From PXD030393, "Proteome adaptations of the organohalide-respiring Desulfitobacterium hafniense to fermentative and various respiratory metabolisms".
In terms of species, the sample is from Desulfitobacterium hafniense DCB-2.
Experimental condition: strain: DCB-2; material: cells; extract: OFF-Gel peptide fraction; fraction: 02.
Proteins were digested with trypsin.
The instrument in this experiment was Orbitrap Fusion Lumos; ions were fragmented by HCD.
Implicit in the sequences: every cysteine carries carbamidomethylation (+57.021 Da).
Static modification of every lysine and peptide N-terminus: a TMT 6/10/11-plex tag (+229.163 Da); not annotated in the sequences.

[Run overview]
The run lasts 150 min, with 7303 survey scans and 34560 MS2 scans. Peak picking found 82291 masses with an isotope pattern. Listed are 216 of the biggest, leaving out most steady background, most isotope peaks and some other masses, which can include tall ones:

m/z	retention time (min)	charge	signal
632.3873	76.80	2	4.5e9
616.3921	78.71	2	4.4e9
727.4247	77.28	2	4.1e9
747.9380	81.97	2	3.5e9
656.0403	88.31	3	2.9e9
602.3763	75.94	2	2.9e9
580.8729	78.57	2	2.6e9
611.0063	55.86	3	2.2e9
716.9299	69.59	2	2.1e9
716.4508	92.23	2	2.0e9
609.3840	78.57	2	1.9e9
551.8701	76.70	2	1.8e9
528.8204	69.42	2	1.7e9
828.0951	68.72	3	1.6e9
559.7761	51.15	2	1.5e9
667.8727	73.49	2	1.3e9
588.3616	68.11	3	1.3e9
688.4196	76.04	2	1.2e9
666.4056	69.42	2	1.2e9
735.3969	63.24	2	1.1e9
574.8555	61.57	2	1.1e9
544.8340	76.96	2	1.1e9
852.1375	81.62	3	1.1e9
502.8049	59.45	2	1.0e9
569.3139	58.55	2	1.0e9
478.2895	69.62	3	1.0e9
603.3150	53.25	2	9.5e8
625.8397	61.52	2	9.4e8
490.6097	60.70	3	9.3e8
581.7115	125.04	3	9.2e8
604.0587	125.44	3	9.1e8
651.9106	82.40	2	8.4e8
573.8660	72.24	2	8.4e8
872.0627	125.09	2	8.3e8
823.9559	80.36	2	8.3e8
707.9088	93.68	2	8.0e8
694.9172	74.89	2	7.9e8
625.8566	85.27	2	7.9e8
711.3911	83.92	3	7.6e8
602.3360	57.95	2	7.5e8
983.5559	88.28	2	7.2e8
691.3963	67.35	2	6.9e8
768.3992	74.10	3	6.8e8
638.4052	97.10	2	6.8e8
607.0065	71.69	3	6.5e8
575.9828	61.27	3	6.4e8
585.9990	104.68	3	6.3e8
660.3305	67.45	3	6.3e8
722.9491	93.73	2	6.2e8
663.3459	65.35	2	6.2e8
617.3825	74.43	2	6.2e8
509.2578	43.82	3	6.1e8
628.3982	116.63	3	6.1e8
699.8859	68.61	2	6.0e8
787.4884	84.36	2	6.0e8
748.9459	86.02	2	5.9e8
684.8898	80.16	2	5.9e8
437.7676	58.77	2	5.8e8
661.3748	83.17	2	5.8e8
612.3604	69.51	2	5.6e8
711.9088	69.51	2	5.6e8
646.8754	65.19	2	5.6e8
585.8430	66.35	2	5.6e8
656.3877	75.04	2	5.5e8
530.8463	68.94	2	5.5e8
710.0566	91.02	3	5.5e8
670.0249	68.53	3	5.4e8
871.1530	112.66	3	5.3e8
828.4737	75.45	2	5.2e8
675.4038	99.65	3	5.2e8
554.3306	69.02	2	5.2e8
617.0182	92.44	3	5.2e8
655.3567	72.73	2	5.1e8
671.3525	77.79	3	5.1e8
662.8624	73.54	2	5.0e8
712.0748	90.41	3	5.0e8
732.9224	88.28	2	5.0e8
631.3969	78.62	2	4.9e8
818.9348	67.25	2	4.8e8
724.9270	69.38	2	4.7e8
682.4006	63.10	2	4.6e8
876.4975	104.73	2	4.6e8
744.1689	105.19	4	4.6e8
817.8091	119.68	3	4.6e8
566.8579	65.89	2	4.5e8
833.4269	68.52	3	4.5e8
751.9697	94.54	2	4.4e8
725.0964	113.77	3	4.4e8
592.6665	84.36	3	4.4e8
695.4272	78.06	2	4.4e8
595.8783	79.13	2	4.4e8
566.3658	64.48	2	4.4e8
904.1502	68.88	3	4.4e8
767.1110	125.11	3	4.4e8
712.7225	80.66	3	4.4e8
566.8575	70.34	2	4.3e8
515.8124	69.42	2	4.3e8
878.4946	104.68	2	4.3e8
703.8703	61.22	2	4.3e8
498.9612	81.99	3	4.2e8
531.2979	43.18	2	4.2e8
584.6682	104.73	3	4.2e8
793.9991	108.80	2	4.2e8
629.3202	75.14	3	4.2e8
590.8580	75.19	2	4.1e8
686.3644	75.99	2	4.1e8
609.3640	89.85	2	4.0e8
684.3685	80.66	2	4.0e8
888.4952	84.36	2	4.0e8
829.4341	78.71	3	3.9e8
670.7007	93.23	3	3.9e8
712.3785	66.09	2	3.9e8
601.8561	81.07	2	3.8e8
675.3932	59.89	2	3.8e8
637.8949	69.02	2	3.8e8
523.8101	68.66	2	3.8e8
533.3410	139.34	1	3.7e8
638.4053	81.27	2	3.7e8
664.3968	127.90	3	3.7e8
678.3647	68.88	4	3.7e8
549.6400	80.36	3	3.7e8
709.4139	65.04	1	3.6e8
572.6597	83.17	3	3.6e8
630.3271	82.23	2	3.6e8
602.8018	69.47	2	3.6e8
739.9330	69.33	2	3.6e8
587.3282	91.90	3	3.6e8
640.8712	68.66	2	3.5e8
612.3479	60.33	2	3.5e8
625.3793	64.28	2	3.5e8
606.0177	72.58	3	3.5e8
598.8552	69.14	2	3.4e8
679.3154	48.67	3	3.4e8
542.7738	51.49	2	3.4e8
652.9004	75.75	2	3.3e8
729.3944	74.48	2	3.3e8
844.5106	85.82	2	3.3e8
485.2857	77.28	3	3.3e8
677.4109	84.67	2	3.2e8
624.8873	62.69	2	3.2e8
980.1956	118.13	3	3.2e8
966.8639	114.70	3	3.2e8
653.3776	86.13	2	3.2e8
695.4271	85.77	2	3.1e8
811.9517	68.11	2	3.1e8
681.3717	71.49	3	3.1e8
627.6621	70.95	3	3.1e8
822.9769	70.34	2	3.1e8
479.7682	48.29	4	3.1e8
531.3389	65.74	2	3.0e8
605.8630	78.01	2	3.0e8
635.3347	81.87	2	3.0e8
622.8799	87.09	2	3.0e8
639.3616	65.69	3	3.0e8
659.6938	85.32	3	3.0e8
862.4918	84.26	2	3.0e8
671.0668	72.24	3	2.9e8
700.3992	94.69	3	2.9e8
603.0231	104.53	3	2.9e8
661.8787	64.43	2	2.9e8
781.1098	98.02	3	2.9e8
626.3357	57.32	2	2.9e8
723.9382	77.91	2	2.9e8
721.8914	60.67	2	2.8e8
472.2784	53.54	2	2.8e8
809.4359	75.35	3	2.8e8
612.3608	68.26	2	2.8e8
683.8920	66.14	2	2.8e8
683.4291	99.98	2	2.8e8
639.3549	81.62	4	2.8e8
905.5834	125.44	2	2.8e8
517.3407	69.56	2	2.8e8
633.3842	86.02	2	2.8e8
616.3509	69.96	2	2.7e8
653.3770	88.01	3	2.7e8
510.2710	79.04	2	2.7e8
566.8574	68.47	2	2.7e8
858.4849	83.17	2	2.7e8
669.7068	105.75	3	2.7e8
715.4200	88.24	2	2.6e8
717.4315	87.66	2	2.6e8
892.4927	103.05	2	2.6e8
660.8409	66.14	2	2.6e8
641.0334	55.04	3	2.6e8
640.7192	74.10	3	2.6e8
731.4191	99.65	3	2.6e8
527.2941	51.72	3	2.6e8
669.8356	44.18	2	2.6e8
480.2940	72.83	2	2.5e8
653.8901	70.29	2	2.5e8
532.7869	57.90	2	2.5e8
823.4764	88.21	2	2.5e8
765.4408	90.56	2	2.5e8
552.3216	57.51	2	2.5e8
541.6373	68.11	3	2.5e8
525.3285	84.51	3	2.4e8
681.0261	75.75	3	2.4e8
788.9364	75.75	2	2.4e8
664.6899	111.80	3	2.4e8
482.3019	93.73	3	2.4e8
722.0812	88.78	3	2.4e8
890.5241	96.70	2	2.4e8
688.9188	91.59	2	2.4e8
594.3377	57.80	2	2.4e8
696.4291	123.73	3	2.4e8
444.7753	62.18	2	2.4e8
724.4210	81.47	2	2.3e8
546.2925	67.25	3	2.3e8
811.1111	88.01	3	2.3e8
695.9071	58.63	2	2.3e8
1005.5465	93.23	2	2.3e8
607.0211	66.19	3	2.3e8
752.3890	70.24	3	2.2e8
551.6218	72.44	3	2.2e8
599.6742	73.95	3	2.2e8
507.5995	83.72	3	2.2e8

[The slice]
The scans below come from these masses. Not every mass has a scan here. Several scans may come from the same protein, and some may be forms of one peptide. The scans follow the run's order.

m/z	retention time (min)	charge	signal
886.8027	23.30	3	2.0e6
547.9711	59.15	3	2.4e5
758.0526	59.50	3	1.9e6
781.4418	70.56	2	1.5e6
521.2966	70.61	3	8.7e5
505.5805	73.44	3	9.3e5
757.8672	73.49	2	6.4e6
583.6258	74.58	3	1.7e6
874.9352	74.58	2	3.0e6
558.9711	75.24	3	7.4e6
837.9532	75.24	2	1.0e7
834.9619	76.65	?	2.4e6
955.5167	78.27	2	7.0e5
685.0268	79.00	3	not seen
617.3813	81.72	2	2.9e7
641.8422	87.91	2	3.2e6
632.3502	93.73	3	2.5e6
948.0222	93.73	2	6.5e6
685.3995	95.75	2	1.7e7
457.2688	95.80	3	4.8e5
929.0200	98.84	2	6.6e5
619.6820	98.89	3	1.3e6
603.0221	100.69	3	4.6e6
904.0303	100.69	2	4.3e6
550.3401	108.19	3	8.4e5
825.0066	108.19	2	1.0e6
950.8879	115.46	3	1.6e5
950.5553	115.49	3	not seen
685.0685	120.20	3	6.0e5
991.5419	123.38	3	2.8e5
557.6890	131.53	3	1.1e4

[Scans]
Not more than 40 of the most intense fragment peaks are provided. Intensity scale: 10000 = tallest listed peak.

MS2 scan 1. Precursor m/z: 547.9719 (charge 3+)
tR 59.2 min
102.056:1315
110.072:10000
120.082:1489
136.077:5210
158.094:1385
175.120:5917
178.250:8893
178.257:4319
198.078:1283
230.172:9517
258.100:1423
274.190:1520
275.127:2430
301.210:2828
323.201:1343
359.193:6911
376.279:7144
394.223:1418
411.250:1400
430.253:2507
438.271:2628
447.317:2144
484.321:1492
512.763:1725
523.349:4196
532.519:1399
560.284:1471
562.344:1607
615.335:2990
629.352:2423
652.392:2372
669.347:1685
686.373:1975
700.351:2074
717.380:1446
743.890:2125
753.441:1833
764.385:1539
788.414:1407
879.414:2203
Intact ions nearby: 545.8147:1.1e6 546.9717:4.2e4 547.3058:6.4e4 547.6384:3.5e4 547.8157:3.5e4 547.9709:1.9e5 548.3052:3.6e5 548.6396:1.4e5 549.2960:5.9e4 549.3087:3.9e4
Likeliest peptide: RSEDATTEFK, probability 99%
Source protein: Putative transcriptional regulator (Dhaf_4703, B8FXU7)
Assigned peaks: immonium E (102.056); immonium F (120.082); intact tag (230.172); b4²⁺ (359.193); y1 (376.279); y2 (523.349); b8²⁺ (560.284); y3 (652.392); b4-NH3 (700.351); b4 (717.380); y4 (753.441); b5 (788.414)

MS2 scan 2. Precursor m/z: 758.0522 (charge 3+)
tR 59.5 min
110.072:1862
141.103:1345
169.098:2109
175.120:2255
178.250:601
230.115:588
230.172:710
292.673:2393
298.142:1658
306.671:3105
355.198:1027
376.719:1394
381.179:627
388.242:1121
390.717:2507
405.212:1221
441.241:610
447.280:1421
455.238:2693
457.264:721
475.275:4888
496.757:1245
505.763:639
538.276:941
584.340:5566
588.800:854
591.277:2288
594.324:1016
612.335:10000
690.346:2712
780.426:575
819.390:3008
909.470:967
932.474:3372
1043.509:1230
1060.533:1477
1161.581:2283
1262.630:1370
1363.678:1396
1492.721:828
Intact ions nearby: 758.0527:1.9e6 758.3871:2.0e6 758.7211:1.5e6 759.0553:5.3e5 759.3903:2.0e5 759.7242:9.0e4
Likeliest peptide: TGSHPAETTTQLEVGETER, probability 99%
Source protein: Putative cell wall binding repeat 2-containing protein (Dhaf_2312, B8FTA9)
Assigned peaks: immonium H (110.072); internal-PA-CO (141.103); internal-PA (169.098); y1 (175.120); internal-TQ (230.115); intact tag (230.172); internal-PAE (298.142); b4²⁺ (306.671); b5²⁺ (355.198); b2 (388.242); b6²⁺ (390.717); y3 (405.212); a3 (447.280); b7²⁺ (455.238); b3-H2O (457.264); b3 (475.275); b8-H2O²⁺ (496.757); b8²⁺ (505.763); a4 (584.340); y5 (591.277); b4-H2O (594.324); b4 (612.335); y6 (690.346); b6 (780.426); y7 (819.390); b7 (909.470); y8 (932.474); y9-NH3 (1043.509); y9 (1060.533); y10 (1161.581); y11 (1262.630); y12 (1363.678); y13 (1492.721)

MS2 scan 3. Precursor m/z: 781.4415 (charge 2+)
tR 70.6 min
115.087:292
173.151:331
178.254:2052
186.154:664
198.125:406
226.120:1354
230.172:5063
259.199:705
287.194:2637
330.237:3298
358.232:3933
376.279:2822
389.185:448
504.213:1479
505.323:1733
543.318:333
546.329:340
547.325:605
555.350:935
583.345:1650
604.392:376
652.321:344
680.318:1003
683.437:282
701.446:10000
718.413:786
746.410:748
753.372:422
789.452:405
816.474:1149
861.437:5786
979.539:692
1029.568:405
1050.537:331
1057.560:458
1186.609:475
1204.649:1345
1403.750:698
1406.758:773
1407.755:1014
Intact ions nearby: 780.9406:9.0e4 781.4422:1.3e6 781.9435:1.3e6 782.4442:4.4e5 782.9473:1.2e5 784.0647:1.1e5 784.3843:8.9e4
Likeliest peptide: GAPQYDPVEK, probability 99%
Source protein: 4Fe-4S ferredoxin iron-sulfur binding domain protein (Dhaf_3470, B8FQ27)
Assigned peaks: internal-PQ-CO (198.125); internal-PQ (226.120); intact tag (230.172); a1 (259.199); b1 (287.194); a2 (330.237); b2 (358.232); y1 (376.279); internal-PQY (389.185); internal-PQYD (504.213); y2 (505.323); a4 (555.350); b4 (583.345); y3 (604.392); y4-H2O (683.437); y4 (701.446); a5 (718.413); b5 (746.410); y5 (816.474); b6 (861.437); y6 (979.539); a8 (1029.568); b8 (1057.560); b9 (1186.609); y8 (1204.649)

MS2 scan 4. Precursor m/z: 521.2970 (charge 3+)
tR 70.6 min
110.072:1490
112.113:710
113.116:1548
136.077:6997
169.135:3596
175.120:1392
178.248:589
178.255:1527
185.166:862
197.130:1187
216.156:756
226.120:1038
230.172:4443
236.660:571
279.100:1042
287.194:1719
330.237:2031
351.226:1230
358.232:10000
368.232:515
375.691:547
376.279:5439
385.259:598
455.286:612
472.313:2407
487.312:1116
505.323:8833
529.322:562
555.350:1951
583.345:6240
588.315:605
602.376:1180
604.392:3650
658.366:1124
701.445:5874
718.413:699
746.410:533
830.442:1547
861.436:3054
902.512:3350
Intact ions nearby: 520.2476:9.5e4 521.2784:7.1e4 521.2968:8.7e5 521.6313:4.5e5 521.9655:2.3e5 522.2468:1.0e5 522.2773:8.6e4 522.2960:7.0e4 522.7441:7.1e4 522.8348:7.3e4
Same neutral mass as scan 3, in a different charge state and at about the same time. Shared peaks include that scan's b2, b4, b5, b6, y1, y2, y3 and y4.
Likeliest peptide: GAPQYDPVEK, probability 99%
Source protein: 4Fe-4S ferredoxin iron-sulfur binding domain protein (Dhaf_3470, B8FQ27)
Assigned peaks: immonium Y (136.077); internal-PV-CO (169.135); internal-PV (197.130); internal-PQ (226.120); intact tag (230.172); internal-YD (279.100); b1 (287.194); a2 (330.237); y4²⁺ (351.226); b2 (358.232); y1 (376.279); b3 (455.286); y2-H2O (487.312); y2 (505.323); a4 (555.350); b4 (583.345); y3 (604.392); y4 (701.445); a5 (718.413); b5 (746.410); b6 (861.436)

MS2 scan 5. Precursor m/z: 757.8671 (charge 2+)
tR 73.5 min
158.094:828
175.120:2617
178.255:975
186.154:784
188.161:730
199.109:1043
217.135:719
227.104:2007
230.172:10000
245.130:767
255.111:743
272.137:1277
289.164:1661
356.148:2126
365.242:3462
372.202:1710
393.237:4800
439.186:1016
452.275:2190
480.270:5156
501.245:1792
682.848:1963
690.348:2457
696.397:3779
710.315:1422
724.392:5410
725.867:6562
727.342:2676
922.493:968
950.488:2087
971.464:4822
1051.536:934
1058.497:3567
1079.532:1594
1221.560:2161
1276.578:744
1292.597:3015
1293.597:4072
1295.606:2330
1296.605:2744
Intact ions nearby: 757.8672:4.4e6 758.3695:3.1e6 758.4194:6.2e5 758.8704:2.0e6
Likeliest peptide: YSPFPEEM[Oxidation]NR, probability 99%
Source protein: UDP-N-acetylglucosamine 2-epimerase (non-hydrolyzing) (Dhaf_4822, B8FZ65)
Assigned peaks: y1-NH3 (158.094); y1 (175.120); intact tag (230.172); y2-NH3 (272.137); y2 (289.164); internal-PEE (356.148); a1 (365.242); y3-CH4SO (372.202); b1 (393.237); a2 (452.275); b2 (480.270); y4-CH4SO (501.245); a4 (696.397); b4 (724.392); p-CH4SO²⁺ (725.867); y6-CH4SO (727.342); a6 (922.493); b6 (950.488); y8-CH4SO (971.464); a7 (1051.536); y9-CH4SO (1058.497); b7 (1079.532)

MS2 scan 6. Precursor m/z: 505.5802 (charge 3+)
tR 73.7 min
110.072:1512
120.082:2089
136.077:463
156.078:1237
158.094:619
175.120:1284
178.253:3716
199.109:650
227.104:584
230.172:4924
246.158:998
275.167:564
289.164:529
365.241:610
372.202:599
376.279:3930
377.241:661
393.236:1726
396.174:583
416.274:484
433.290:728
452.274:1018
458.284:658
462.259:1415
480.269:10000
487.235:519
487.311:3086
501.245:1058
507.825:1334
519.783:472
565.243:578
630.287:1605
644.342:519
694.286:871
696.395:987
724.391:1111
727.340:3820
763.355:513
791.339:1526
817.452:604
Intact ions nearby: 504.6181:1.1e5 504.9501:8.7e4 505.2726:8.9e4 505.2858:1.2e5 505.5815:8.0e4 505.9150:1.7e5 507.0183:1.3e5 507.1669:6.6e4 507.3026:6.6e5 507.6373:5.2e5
The same neutral mass as scan 5, at another charge and at about the same time. The peaks in common include scan 5's b1, b2, b4, y1 and y2.
Likeliest peptide: YSPFPEEM[Oxidation]NR, probability 99%
Source protein: UDP-N-acetylglucosamine 2-epimerase (non-hydrolyzing) (Dhaf_4822, B8FZ65)
Assigned peaks: immonium F (120.082); immonium Y (136.077); y1-NH3 (158.094); y1 (175.120); internal-PE-CO (199.109); internal-PE (227.104); intact tag (230.172); y2 (289.164); a1 (365.241); y3-CH4SO (372.202); b1 (393.236); y6²⁺ (396.174); a2 (452.274); b2-H2O (462.259); b2 (480.269); y4-CH4SO (501.245); y4 (565.243); y5-CH4SO (630.287); y5 (694.286); a4 (696.395); b4 (724.391); y6-CH4SO (727.340); y6 (791.339)

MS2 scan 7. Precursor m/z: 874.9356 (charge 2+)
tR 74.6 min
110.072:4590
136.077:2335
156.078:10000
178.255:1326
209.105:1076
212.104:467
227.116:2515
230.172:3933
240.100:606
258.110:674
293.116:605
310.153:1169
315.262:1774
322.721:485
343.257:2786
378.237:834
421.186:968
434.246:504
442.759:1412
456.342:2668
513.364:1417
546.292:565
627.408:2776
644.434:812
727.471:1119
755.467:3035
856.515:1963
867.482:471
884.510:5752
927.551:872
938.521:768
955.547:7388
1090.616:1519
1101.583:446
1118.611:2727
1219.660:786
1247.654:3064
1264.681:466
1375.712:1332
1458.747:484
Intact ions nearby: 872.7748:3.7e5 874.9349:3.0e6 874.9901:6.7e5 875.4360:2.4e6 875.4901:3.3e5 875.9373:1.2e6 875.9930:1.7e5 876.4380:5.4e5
Likeliest peptide: LLGNQEAYEQM[Oxidation]AH, probability 99%
Source protein: UDP-N-acetylglucosamine 2-epimerase (non-hydrolyzing) (Dhaf_4822, B8FZ65)
Assigned peaks: immonium H (110.072); immonium Y (136.077); y1 (156.078); y2-H2O (209.105); y2 (227.116); intact tag (230.172); internal-QE-H2O (240.100); internal-QE (258.110); internal-YE (293.116); y3-CH4SO (310.153); a1 (315.262); b1 (343.257); b2 (456.342); b3 (513.364); b4 (627.408); a5 (727.471); b5 (755.467); a6 (856.515); b6-NH3 (867.482); b6 (884.510); a7 (927.551); b7-NH3 (938.521); b7 (955.547); a8 (1090.616); b8-NH3 (1101.583); b8 (1118.611); a9 (1219.660); b9 (1247.654); b10 (1375.712); b11-CH4SO (1458.747)

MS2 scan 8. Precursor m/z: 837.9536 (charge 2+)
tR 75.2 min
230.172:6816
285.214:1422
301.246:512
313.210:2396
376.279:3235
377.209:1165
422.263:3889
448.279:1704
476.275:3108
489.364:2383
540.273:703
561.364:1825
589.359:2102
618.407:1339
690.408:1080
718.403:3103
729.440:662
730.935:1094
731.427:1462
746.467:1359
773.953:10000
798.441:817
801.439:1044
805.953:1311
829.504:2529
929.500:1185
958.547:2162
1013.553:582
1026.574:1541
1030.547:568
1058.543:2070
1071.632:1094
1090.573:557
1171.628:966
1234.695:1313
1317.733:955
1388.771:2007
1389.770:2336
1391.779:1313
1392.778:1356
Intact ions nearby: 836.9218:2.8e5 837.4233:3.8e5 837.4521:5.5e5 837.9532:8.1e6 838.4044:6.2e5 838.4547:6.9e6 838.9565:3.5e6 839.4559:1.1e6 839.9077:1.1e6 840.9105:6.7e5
Likeliest peptide: M[Oxidation]YIEM[Oxidation]QELK, probability 90%
Source protein: Uncharacterized protein (Dhaf_4448, B8FVQ1)
Assigned peaks: intact tag (230.172); y1 (376.279); b1 (377.209); b2-CH4SO (476.275); y2 (489.364); b2 (540.273); b3-CH4SO (589.359); y3 (618.407); b4-CH4SO (718.403); y4-NH3 (729.440); y4 (746.467); p-CH4SO²⁺ (805.953); y5-CH4SO (829.504); y6-CH4SO (958.547); y7-CH4SO (1071.632); y8-CH4SO (1234.695)

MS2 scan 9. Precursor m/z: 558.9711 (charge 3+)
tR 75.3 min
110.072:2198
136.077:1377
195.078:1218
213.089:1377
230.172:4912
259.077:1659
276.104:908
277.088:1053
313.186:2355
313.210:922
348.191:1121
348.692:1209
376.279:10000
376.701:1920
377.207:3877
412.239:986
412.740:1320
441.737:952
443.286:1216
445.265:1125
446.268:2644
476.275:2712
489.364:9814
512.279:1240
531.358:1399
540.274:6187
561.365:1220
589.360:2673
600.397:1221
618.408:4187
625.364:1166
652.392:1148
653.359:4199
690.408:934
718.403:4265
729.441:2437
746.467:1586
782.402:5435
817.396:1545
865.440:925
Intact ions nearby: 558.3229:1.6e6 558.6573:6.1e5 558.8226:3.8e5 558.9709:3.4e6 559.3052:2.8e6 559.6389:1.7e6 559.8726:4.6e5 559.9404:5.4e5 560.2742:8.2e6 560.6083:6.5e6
The same neutral mass as scan 8, at another charge and at about the same time. Shared peaks include scan 8's b1, b2, y1, y2, y3 and y4.
Likeliest peptide: M[Oxidation]YIEM[Oxidation]QELK, probability 99%
Source protein: Uncharacterized protein (Dhaf_4448, B8FVQ1)
Assigned peaks: immonium Y (136.077); intact tag (230.172); internal-EM[Oxidation]-H2O (259.077); internal-M[Oxidation]Q (276.104); internal-EM[Oxidation] (277.088); y1 (376.279); b1 (377.207); b2-CH4SO (476.275); y2 (489.364); a2 (512.279); b2 (540.274); b3-CH4SO (589.360); y3-H2O (600.397); y3 (618.408); a3 (625.364); b3 (653.359); b4-CH4SO (718.403); y4-NH3 (729.441); y4 (746.467); b4 (782.402); b5-CH4SO (865.440)

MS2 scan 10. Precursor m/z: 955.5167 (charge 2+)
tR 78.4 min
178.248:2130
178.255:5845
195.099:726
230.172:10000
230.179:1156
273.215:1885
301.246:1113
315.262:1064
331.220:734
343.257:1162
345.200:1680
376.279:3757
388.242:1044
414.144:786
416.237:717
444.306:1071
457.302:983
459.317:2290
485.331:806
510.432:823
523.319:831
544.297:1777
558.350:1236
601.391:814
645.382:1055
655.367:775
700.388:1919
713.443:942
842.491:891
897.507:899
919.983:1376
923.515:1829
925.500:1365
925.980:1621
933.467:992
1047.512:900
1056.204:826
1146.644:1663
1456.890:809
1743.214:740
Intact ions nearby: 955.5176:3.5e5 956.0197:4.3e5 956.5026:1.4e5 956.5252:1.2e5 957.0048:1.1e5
Likeliest peptide: INENPQYIADM[Oxidation]K, probability 99%
Source protein: Uncharacterized protein (Dhaf_4416, B8FVL9)
Assigned peaks: intact tag (230.172); a1 (315.262); b1 (343.257); y1 (376.279); b2 (457.302); y2-CH4SO (459.317); y2 (523.319); a3 (558.350); y4-CH4SO (645.382); b4 (700.388); a6 (897.507); p-CH4SO²⁺ (923.515); b6 (925.500); y8-CH4SO (1146.644)

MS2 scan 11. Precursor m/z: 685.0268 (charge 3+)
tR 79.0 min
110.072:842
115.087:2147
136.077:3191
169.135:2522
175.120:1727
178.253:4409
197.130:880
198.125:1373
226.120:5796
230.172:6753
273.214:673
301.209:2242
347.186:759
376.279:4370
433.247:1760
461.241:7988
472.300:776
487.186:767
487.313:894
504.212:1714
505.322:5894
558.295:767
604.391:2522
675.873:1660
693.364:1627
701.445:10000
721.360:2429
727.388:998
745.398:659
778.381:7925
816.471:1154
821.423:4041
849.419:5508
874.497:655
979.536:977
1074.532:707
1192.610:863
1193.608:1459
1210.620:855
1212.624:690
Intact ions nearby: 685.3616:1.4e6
Compared with scan 4, this peptide measures about 491.19 Da heavier. The peaks in common include scan 4's y1, y2, y3 and y4. Moved by the same mass: scan 4's b1 to 778.381 (b5 here), b2 to 849.419 (b6 here), b4 to 1074.532 (b8 here).
Likeliest peptide: ACPYGAPQYDPVEK, probability 99%
Source protein: 4Fe-4S ferredoxin iron-sulfur binding domain protein (Dhaf_3470, B8FQ27)
Assigned peaks: immonium Y (136.077); internal-PV-CO (169.135); internal-PV (197.130); internal-PQ-CO (198.125); internal-PQ (226.120); intact tag (230.172); a1 (273.214); b1 (301.209); y1 (376.279); a2 (433.247); b2 (461.241); y2-H2O (487.313); internal-PQYD (504.212); y2 (505.322); b3 (558.295); y3 (604.391); a4 (693.364); y4 (701.445); b4 (721.360); b5 (778.381); y5 (816.471); a6 (821.423); b6 (849.419); y6 (979.536); b8 (1074.532)

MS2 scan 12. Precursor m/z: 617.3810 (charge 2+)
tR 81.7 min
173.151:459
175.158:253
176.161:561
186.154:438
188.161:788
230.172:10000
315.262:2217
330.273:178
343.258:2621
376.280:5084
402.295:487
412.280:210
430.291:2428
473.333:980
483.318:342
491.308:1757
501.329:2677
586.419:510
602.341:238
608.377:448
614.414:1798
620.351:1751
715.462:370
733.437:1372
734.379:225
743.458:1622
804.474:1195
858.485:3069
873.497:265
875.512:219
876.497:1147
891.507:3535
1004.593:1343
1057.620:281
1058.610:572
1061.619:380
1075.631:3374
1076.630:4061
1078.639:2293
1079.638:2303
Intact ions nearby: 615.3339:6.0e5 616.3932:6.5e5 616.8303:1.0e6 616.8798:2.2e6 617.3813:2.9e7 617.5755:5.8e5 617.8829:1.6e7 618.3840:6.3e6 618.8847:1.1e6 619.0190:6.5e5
Likeliest peptide: LSALEDK, probability 99%
Source protein: Uncharacterized protein (Dhaf_4448, B8FVQ1)
Assigned peaks: intact tag (230.172); a1 (315.262); b1 (343.258); y1 (376.280); a2 (402.295); b2-H2O (412.280); b2 (430.291); a3 (473.333); b3-H2O (483.318); y2 (491.308); b3 (501.329); a4 (586.419); y3-H2O (602.341); p-H2O²⁺ (608.377); b4 (614.414); y3 (620.351); a5 (715.462); y4 (733.437); b5 (743.458); y5 (804.474); b6 (858.485); y6-H2O (873.497); y6 (891.507)

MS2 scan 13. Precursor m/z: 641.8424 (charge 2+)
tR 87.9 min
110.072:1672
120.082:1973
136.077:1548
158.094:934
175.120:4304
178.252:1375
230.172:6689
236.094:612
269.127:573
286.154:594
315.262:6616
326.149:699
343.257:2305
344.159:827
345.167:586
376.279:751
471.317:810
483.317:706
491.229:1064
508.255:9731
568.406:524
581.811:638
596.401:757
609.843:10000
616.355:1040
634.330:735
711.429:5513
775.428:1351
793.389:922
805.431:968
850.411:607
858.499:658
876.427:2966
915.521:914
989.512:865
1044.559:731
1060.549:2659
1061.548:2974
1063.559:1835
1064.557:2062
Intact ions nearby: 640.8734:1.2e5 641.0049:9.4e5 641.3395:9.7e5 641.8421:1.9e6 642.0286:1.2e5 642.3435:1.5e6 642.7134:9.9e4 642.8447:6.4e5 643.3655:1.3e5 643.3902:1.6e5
Likeliest peptide: IM[Oxidation]GLDFGER, probability 99%
Source protein: Putative pre-16S rRNA nuclease (Dhaf_3562, B8FQB9)
Assigned peaks: immonium F (120.082); y1-NH3 (158.094); y1 (175.120); intact tag (230.172); y2-H2O (286.154); a1 (315.262); b1 (343.257); y3-NH3 (344.159); b3-CH4SO (483.317); y4-NH3 (491.229); y4 (508.255); b4-CH4SO (596.401); p-CH4SO²⁺ (609.843); b5-CH4SO (711.429); b5 (775.428); y7 (793.389); b6-CH4SO (858.499); y8-CH4SO (876.427); b7-CH4SO (915.521); b8-CH4SO (1044.559)

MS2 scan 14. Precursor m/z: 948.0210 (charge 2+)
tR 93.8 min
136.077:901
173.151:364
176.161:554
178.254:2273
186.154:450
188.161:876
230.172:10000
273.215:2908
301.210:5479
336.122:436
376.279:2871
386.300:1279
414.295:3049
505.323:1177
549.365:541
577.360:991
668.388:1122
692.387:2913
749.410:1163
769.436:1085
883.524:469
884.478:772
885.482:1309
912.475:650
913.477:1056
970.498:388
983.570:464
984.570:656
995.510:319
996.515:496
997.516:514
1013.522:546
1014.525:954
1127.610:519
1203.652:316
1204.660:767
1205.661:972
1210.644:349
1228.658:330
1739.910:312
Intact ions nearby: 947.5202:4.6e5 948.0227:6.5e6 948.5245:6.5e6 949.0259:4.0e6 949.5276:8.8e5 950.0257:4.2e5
Likeliest peptide: ALYDGYTLTYEK, probability 99%
Source protein: Uncharacterized protein (Dhaf_4448, B8FVQ1)
Assigned peaks: immonium Y (136.077); intact tag (230.172); a1 (273.215); b1 (301.210); internal-YDG (336.122); y1 (376.279); a2 (386.300); b2 (414.295); y2 (505.323); a3 (549.365); b3 (577.360); y3 (668.388); b4 (692.387); b5 (749.410); y4 (769.436); a6 (884.478); b6 (912.475); y6 (983.570); b7-H2O (995.510); b7 (1013.522); y8 (1203.652)

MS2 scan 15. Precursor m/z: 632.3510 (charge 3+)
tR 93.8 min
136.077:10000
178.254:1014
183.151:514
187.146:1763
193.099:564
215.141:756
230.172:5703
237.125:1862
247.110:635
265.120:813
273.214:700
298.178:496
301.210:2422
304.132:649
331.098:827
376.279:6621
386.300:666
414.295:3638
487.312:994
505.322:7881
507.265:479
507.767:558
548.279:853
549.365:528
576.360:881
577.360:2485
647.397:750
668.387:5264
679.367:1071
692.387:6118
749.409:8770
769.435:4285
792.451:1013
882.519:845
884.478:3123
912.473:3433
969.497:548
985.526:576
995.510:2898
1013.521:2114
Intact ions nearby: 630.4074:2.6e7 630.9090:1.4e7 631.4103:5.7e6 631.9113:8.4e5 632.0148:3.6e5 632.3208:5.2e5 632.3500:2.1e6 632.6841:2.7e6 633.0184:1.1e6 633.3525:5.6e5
Same neutral mass as scan 14, in a different charge state and at about the same time. Shared peaks include scan 14's b4, b5, b6, b7, y1, y2, y3 and y4.
Likeliest peptide: ALYDGYTLTYEK, probability 99%
Source protein: Uncharacterized protein (Dhaf_4448, B8FVQ1)
Assigned peaks: immonium Y (136.077); internal-TL-CO (187.146); internal-TL (215.141); intact tag (230.172); internal-YT-CO (237.125); internal-YT-H2O (247.110); internal-YT (265.120); a1 (273.214); b1 (301.210); y1 (376.279); a2 (386.300); b2 (414.295); y2-H2O (487.312); y2 (505.322); a3 (549.365); b3 (577.360); y3 (668.387); b4 (692.387); b5 (749.409); y4 (769.435); y5 (882.519); a6 (884.478); b6 (912.473); a7 (985.526); b7-H2O (995.510); b7 (1013.521)

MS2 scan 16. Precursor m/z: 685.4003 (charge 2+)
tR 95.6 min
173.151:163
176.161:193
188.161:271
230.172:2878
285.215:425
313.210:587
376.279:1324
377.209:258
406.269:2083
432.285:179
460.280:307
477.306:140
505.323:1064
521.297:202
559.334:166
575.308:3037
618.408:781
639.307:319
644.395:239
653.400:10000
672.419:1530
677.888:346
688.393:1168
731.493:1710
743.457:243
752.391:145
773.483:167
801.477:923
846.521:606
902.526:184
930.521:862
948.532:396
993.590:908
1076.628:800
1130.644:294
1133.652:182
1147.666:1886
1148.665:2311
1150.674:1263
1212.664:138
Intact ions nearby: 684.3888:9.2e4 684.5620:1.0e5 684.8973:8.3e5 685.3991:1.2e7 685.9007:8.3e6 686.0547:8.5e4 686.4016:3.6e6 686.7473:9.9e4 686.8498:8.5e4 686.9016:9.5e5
Likeliest peptide: M[Oxidation]FDLLEK, probability 99%
Source protein: Uncharacterized protein (Dhaf_4448, B8FVQ1)
Assigned peaks: intact tag (230.172); y1 (376.279); b1 (377.209); b2-CH4SO (460.280); y2 (505.323); b3-CH4SO (575.308); y3 (618.408); b3 (639.307); p-CH4SO²⁺ (653.400); b4-CH4SO (688.393); y4 (731.493); b4 (752.391); b5-CH4SO (801.477); y5 (846.521); b6-CH4SO (930.521); y6 (993.590)

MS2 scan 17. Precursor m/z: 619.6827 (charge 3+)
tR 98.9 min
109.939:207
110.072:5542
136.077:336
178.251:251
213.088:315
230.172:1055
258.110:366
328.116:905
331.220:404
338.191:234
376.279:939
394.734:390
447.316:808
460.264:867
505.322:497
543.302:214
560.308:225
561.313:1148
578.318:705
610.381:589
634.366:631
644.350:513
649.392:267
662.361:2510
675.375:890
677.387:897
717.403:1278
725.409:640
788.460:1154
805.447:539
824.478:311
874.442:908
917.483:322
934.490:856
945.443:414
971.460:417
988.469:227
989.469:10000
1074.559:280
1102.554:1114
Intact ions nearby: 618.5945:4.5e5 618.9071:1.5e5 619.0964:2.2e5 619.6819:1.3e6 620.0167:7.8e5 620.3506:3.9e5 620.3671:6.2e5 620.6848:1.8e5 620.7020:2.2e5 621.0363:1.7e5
Likeliest peptide: FNSVQEVVDYAK, probability 99%
Source protein: Uncharacterized protein (Dhaf_4416, B8FVL9)
Assigned peaks: immonium Y (136.077); intact tag (230.172); y1 (376.279); y2 (447.316); b3-H2O (560.308); b3 (578.318); y3 (610.381); a4 (649.392); b4 (677.387); y4 (725.409); b5 (805.447); y5 (824.478); b6 (934.490)

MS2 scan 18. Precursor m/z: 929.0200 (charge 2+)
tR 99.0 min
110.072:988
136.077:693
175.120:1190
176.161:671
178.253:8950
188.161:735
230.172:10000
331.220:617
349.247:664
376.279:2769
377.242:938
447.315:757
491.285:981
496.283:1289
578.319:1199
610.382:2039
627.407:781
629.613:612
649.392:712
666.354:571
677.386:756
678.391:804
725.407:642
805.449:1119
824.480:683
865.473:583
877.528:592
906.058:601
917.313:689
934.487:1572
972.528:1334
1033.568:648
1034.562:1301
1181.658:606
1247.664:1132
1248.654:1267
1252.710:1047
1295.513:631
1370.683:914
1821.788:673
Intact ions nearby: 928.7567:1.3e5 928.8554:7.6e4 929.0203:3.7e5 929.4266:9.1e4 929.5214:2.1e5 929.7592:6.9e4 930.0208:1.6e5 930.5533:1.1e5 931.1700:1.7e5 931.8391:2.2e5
The same neutral mass as scan 17, at another charge and at about the same time. Recurring here: that scan's b4, b5, b6, y1, y2, y3, y4 and y5.
Likeliest peptide: FNSVQEVVDYAK, probability 99%
Source protein: Uncharacterized protein (Dhaf_4416, B8FVL9)
Assigned peaks: immonium Y (136.077); intact tag (230.172); a1 (349.247); y1 (376.279); b1 (377.242); y2 (447.315); b2 (491.285); b3 (578.319); y3 (610.382); a4 (649.392); b4 (677.386); y4 (725.407); b5 (805.449); y5 (824.480); b6 (934.487); b7 (1033.568); b9 (1247.664)

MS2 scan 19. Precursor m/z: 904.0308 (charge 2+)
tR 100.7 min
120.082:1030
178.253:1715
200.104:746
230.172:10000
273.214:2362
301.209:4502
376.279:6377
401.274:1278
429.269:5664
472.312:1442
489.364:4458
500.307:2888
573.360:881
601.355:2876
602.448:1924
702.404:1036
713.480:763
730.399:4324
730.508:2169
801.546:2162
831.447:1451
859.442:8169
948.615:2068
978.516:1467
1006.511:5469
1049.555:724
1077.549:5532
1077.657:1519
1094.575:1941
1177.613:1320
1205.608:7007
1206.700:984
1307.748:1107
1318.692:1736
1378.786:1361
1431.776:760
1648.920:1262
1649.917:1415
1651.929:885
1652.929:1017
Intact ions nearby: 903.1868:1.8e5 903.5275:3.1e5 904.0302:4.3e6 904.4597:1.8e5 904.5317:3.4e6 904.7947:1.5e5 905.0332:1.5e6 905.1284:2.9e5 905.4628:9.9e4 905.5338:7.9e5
Likeliest peptide: AQATEEFAQILK, probability 99%
Source protein: Putative pre-16S rRNA nuclease (Dhaf_3562, B8FQB9)
Assigned peaks: immonium F (120.082); internal-QA (200.104); intact tag (230.172); a1 (273.214); b1 (301.209); y1 (376.279); a2 (401.274); b2 (429.269); a3 (472.312); y2 (489.364); b3 (500.307); a4 (573.360); b4 (601.355); y3 (602.448); a5 (702.404); y4-NH3 (713.480); b5 (730.399); y4 (730.508); y5 (801.546); a6 (831.447); b6 (859.442); y6 (948.615); a7 (978.516); b7 (1006.511); a8 (1049.555); b8 (1077.549); y7 (1077.657); a9 (1177.613); b9 (1205.608); y8 (1206.700); y9 (1307.748); b10 (1318.692); y10 (1378.786); b11 (1431.776)

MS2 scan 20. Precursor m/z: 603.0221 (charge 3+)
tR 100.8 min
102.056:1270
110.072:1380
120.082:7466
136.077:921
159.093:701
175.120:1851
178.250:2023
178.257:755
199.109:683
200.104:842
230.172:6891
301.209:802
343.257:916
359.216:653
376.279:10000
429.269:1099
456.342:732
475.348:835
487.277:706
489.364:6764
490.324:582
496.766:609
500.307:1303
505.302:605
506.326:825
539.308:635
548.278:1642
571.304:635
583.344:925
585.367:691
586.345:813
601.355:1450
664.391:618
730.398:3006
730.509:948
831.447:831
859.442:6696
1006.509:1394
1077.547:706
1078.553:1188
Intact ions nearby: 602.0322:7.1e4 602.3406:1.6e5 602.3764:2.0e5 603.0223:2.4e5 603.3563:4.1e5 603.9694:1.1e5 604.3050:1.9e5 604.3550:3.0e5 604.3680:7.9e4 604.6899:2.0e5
The same neutral mass as scan 19, in a different charge state and at about the same time. Shared peaks include that scan's b4, b5, b6, b7, b8, y1, y2 and y4.
Likeliest peptide: AQATEEFAQILK, probability 99%
Source protein: Putative pre-16S rRNA nuclease (Dhaf_3562, B8FQB9)
Assigned peaks: immonium E (102.056); immonium F (120.082); internal-QA (200.104); intact tag (230.172); b1 (301.209); y1 (376.279); b2 (429.269); y2 (489.364); b3 (500.307); b4-H2O (583.344); b4 (601.355); b5 (730.398); y4 (730.509); a6 (831.447); b6 (859.442); b7 (1006.509); b8 (1077.547)

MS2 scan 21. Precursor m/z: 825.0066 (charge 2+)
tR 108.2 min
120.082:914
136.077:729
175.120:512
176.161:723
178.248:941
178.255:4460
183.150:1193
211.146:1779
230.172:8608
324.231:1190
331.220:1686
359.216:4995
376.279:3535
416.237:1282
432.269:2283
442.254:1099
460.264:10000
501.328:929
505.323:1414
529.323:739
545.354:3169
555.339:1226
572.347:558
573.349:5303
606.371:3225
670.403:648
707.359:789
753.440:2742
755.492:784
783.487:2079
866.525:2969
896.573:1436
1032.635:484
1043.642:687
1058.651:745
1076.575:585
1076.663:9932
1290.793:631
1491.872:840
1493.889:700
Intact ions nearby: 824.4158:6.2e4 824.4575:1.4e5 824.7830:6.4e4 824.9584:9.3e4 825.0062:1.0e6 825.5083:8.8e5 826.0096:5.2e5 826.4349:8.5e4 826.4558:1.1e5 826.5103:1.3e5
Likeliest peptide: ETIPILFTEK, probability 99%
Source protein: Putative cell wall binding repeat 2-containing protein (Dhaf_2312, B8FTA9)
Assigned peaks: immonium F (120.082); internal-IP-CO (183.150); internal-IP (211.146); intact tag (230.172); internal-IPI (324.231); a1 (331.220); b1 (359.216); y1 (376.279); a2 (432.269); b2-H2O (442.254); b2 (460.264); y2 (505.323); a3 (545.354); b3-H2O (555.339); internal-PILFT (572.347); b3 (573.349); y3 (606.371); b4 (670.403); y4 (753.440); a5 (755.492); b5 (783.487); y5 (866.525); b6 (896.573); b7 (1043.642); y7-H2O (1058.651); y7 (1076.663); y9 (1290.793)

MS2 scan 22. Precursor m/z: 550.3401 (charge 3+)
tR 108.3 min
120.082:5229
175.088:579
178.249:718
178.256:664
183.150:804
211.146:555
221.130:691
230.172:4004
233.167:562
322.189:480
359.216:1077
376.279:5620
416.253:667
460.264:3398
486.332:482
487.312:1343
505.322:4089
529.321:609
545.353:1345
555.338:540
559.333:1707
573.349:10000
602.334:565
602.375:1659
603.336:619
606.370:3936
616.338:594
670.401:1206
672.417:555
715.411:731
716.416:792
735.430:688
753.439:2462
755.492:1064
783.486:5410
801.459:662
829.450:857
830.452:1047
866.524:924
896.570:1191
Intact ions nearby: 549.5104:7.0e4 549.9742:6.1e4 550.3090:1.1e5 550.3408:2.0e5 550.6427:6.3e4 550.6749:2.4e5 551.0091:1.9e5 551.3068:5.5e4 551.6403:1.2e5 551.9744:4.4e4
The same neutral mass as scan 21, in a different charge state and at about the same time. The peaks in common include scan 21's b4, b5, b6, y1, y2, y3, y4 and y5.
Likeliest peptide: ETIPILFTEK, probability 99%
Source protein: Putative cell wall binding repeat 2-containing protein (Dhaf_2312, B8FTA9)
Assigned peaks: immonium F (120.082); internal-IP-CO (183.150); internal-IP (211.146); intact tag (230.172); b1 (359.216); y1 (376.279); b2 (460.264); y2-H2O (487.312); y2 (505.322); a3 (545.353); b3-H2O (555.338); b3 (573.349); y3 (606.370); b4 (670.401); y4-H2O (735.430); y4 (753.439); a5 (755.492); b5 (783.486); y5 (866.524); b6 (896.570)

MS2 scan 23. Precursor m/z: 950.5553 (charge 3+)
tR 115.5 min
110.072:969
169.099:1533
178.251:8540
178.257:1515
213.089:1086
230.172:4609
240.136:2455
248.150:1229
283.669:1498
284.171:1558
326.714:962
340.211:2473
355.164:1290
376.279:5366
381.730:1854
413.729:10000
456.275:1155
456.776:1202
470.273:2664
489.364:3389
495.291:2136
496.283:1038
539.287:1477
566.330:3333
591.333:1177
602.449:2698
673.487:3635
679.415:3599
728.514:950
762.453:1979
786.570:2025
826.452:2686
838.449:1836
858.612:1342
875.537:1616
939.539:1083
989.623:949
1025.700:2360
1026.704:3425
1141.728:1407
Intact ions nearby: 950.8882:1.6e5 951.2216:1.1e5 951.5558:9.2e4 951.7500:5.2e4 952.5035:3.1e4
Likeliest peptide: GAHALM[Oxidation]IIETDQAIDPAALALIK, probability 99%
Source protein: L-serine deaminase (Dhaf_3836, B8FS64)
Assigned peaks: immonium H (110.072); internal-PA (169.099); internal-DP (213.089); intact tag (230.172); internal-PAA (240.136); b3²⁺ (248.150); b4²⁺ (283.669); b5²⁺ (340.211); internal-DPAA (355.164); y1 (376.279); b6²⁺ (413.729); b7²⁺ (470.273); y2 (489.364); b3 (495.291); b4 (566.330); b9²⁺ (591.333); y3 (602.449); y4 (673.487); b5 (679.415); b6-CH4SO (762.453); y5 (786.570); b6 (826.452); b7-CH4SO (875.537); b7 (939.539); y8 (1025.700)

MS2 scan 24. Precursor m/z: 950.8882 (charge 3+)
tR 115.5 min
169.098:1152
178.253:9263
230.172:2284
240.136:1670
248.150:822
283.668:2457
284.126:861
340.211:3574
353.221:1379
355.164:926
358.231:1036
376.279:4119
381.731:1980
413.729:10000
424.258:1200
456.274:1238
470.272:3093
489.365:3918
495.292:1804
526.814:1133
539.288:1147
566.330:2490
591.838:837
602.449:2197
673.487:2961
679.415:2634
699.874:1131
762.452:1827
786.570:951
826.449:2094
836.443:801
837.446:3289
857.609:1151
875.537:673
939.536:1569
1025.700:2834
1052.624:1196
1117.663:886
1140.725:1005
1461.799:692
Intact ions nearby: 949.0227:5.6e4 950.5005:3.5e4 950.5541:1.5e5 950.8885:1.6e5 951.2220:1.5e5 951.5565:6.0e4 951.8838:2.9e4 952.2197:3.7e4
Likeliest peptide: GAHALM[Oxidation]IIETDQAIDPAALALIK as its M+1 isotope, probability 99%
Source protein: L-serine deaminase (Dhaf_3836, B8FS64)
Assigned peaks: internal-PA (169.098); intact tag (230.172); internal-PAA (240.136); b3²⁺ (248.150); b4²⁺ (283.668); internal-DPA (284.126); b5²⁺ (340.211); internal-PAAL (353.221); internal-DPAA (355.164); b2 (358.231); y1 (376.279); b6²⁺ (413.729); internal-PAALA (424.258); b7²⁺ (470.272); y2 (489.365); b3 (495.292); b8²⁺ (526.814); b4 (566.330); y3 (602.449); y4 (673.487); b5 (679.415); b6-CH4SO (762.452); y5 (786.570); b6 (826.449); y6 (857.609); b7-CH4SO (875.537); b7 (939.536); y8 (1025.700); b8 (1052.624); b9-CH4SO (1117.663); y9 (1140.725); b12-CH4SO (1461.799)

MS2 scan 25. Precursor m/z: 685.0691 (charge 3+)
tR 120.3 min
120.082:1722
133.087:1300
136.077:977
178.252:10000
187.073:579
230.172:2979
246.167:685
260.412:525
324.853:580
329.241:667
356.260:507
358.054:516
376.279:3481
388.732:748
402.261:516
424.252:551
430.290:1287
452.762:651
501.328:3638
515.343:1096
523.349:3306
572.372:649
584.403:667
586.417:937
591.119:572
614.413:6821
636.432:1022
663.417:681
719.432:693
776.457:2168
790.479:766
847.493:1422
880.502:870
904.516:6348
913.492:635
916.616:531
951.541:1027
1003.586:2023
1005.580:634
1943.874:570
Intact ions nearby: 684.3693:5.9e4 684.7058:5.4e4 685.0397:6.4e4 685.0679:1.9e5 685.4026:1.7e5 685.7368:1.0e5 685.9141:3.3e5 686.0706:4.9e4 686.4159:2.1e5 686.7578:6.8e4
Likeliest peptide: ATIFGGAGVVADEIFK, probability 99%
Source protein: Putative cell wall binding repeat 2-containing protein (Dhaf_2312, B8FTA9)
Assigned peaks: immonium F (120.082); intact tag (230.172); y1 (376.279); b2 (402.261); b3 (515.343); y2 (523.349); y3 (636.432); b5 (719.432); b6 (776.457); b7 (847.493); y5 (880.502); b8 (904.516); y6 (951.541); b9 (1003.586)

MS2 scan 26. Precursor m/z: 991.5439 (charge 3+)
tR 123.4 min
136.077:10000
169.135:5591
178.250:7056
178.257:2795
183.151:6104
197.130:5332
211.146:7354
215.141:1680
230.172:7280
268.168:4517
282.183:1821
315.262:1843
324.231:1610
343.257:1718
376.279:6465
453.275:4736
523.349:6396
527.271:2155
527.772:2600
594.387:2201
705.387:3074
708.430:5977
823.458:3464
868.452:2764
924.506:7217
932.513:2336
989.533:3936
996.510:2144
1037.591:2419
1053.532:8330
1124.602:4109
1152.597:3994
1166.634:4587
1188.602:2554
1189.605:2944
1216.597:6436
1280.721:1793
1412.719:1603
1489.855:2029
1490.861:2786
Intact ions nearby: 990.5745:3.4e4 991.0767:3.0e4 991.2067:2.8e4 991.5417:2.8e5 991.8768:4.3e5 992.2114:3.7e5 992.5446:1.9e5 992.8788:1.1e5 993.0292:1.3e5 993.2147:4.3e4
Likeliest peptide: IM[Oxidation]QSYQGYPVAPLIEITDNAFK, probability 99%
Source protein: Putative transcriptional regulator (Dhaf_4703, B8FXU7)
Assigned peaks: immonium Y (136.077); internal-PV-CO (169.135); internal-PL-CO (183.151); internal-PV (197.130); internal-PL (211.146); internal-IT (215.141); intact tag (230.172); internal-PVA (268.168); internal-APL (282.183); a1 (315.262); internal-PLI (324.231); b1 (343.257); y1 (376.279); internal-PLIE (453.275); y2 (523.349); y3 (594.387); b4 (705.387); y4 (708.430); y5 (823.458); b5 (868.452); y6 (924.506); b6-CH4SO (932.513); b7-CH4SO (989.533); b6 (996.510); y7 (1037.591); b7 (1053.532); b8-CH4SO (1152.597); y8 (1166.634); a8 (1188.602); a8+i (1189.605); b8 (1216.597); b10 (1412.719); y11 (1489.855); y11+i (1490.861)

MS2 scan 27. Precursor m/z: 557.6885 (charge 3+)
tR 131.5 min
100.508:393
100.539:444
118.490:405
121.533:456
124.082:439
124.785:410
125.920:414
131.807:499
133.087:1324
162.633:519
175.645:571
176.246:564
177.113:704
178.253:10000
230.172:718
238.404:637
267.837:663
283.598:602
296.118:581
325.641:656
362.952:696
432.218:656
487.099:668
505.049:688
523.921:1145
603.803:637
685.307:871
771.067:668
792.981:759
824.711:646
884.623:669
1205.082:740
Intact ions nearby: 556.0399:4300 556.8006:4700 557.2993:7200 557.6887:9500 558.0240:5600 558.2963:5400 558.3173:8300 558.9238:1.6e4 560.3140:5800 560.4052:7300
Likeliest peptide: not identified

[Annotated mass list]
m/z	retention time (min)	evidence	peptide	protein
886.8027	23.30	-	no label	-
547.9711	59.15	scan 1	RSEDATTEFK	Putative transcriptional regulator (B8FXU7)
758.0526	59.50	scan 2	TGSHPAETTTQLEVGETER	Putative cell wall binding repeat 2-containing protein (B8FTA9)
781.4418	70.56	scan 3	GAPQYDPVEK	4Fe-4S ferredoxin iron-sulfur binding domain protein (B8FQ27)
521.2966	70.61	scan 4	GAPQYDPVEK	4Fe-4S ferredoxin iron-sulfur binding domain protein (B8FQ27)
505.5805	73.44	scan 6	YSPFPEEM[Oxidation]NR	UDP-N-acetylglucosamine 2-epimerase (non-hydrolyzing) (B8FZ65)
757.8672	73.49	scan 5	YSPFPEEM[Oxidation]NR	UDP-N-acetylglucosamine 2-epimerase (non-hydrolyzing) (B8FZ65)
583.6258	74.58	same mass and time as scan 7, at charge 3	LLGNQEAYEQM[Oxidation]AH	UDP-N-acetylglucosamine 2-epimerase (non-hydrolyzing) (B8FZ65)
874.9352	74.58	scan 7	LLGNQEAYEQM[Oxidation]AH	UDP-N-acetylglucosamine 2-epimerase (non-hydrolyzing) (B8FZ65)
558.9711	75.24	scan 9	M[Oxidation]YIEM[Oxidation]QELK	Uncharacterized protein (B8FVQ1)
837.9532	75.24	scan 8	M[Oxidation]YIEM[Oxidation]QELK	Uncharacterized protein (B8FVQ1)
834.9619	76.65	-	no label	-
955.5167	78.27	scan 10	INENPQYIADM[Oxidation]K	Uncharacterized protein (B8FVL9)
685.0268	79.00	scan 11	ACPYGAPQYDPVEK	4Fe-4S ferredoxin iron-sulfur binding domain protein (B8FQ27)
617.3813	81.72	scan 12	LSALEDK	Uncharacterized protein (B8FVQ1)
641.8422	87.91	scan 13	IM[Oxidation]GLDFGER	Dhaf_3562
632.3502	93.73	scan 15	ALYDGYTLTYEK	Uncharacterized protein (B8FVQ1)
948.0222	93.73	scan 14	ALYDGYTLTYEK	Uncharacterized protein (B8FVQ1)
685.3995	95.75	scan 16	M[Oxidation]FDLLEK	Uncharacterized protein (B8FVQ1)
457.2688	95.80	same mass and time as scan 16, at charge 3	M[Oxidation]FDLLEK	Uncharacterized protein (B8FVQ1)
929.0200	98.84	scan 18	FNSVQEVVDYAK	Uncharacterized protein (B8FVL9)
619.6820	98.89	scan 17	FNSVQEVVDYAK	Uncharacterized protein (B8FVL9)
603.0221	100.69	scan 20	AQATEEFAQILK	Dhaf_3562
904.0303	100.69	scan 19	AQATEEFAQILK	Dhaf_3562
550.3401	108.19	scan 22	ETIPILFTEK	Putative cell wall binding repeat 2-containing protein (B8FTA9)
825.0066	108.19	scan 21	ETIPILFTEK	Putative cell wall binding repeat 2-containing protein (B8FTA9)
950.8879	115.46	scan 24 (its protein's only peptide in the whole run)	GAHALM[Oxidation]IIETDQAIDPAALALIK as its M+1 isotope	L-serine deaminase (B8FS64) (rests on one peptide)
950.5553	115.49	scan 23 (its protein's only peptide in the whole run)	GAHALM[Oxidation]IIETDQAIDPAALALIK	L-serine deaminase (B8FS64) (rests on one peptide)
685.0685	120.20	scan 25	ATIFGGAGVVADEIFK	Putative cell wall binding repeat 2-containing protein (B8FTA9)
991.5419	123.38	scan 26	IM[Oxidation]QSYQGYPVAPLIEITDNAFK	Putative transcriptional regulator (B8FXU7)
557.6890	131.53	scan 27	no label	-

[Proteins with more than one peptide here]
- Scans 1 and 26: 2 peptides of Putative transcriptional regulator (Dhaf_4703, B8FXU7). These scans cover residues 3-12 and 333-354 of its 433 residues.
- Scans 2, 21, 22 and 25: 3 peptides of Putative cell wall binding repeat 2-containing protein (Dhaf_2312, B8FTA9). These scans cover residues 461-479, 624-633 and 753-768 of its 769 residues.
- Scans 3, 4 and 11: 2 peptides of 4Fe-4S ferredoxin iron-sulfur binding domain protein (Dhaf_3470, B8FQ27). These scans cover residues 98-111 of its 182 residues.
- Scans 5, 6 and 7: 2 peptides of UDP-N-acetylglucosamine 2-epimerase (non-hydrolyzing) (Dhaf_4822, B8FZ65). These scans cover residues 128-137 and 338-350 of its 374 residues.
- Scans 8, 9, 12, 14, 15 and 16: 4 peptides of Uncharacterized protein (Dhaf_4448, B8FVQ1). These scans cover residues 5-20 and 69-87 of its 109 residues.
- Scans 10, 17 and 18: 2 peptides of Uncharacterized protein (Dhaf_4416, B8FVL9). These scans cover residues 144-155 and 280-291 of its 327 residues.
- Scans 13, 19 and 20: 2 peptides of Putative pre-16S rRNA nuclease (Dhaf_3562, B8FQB9). These scans cover residues 3-11 and 69-80 of its 142 residues.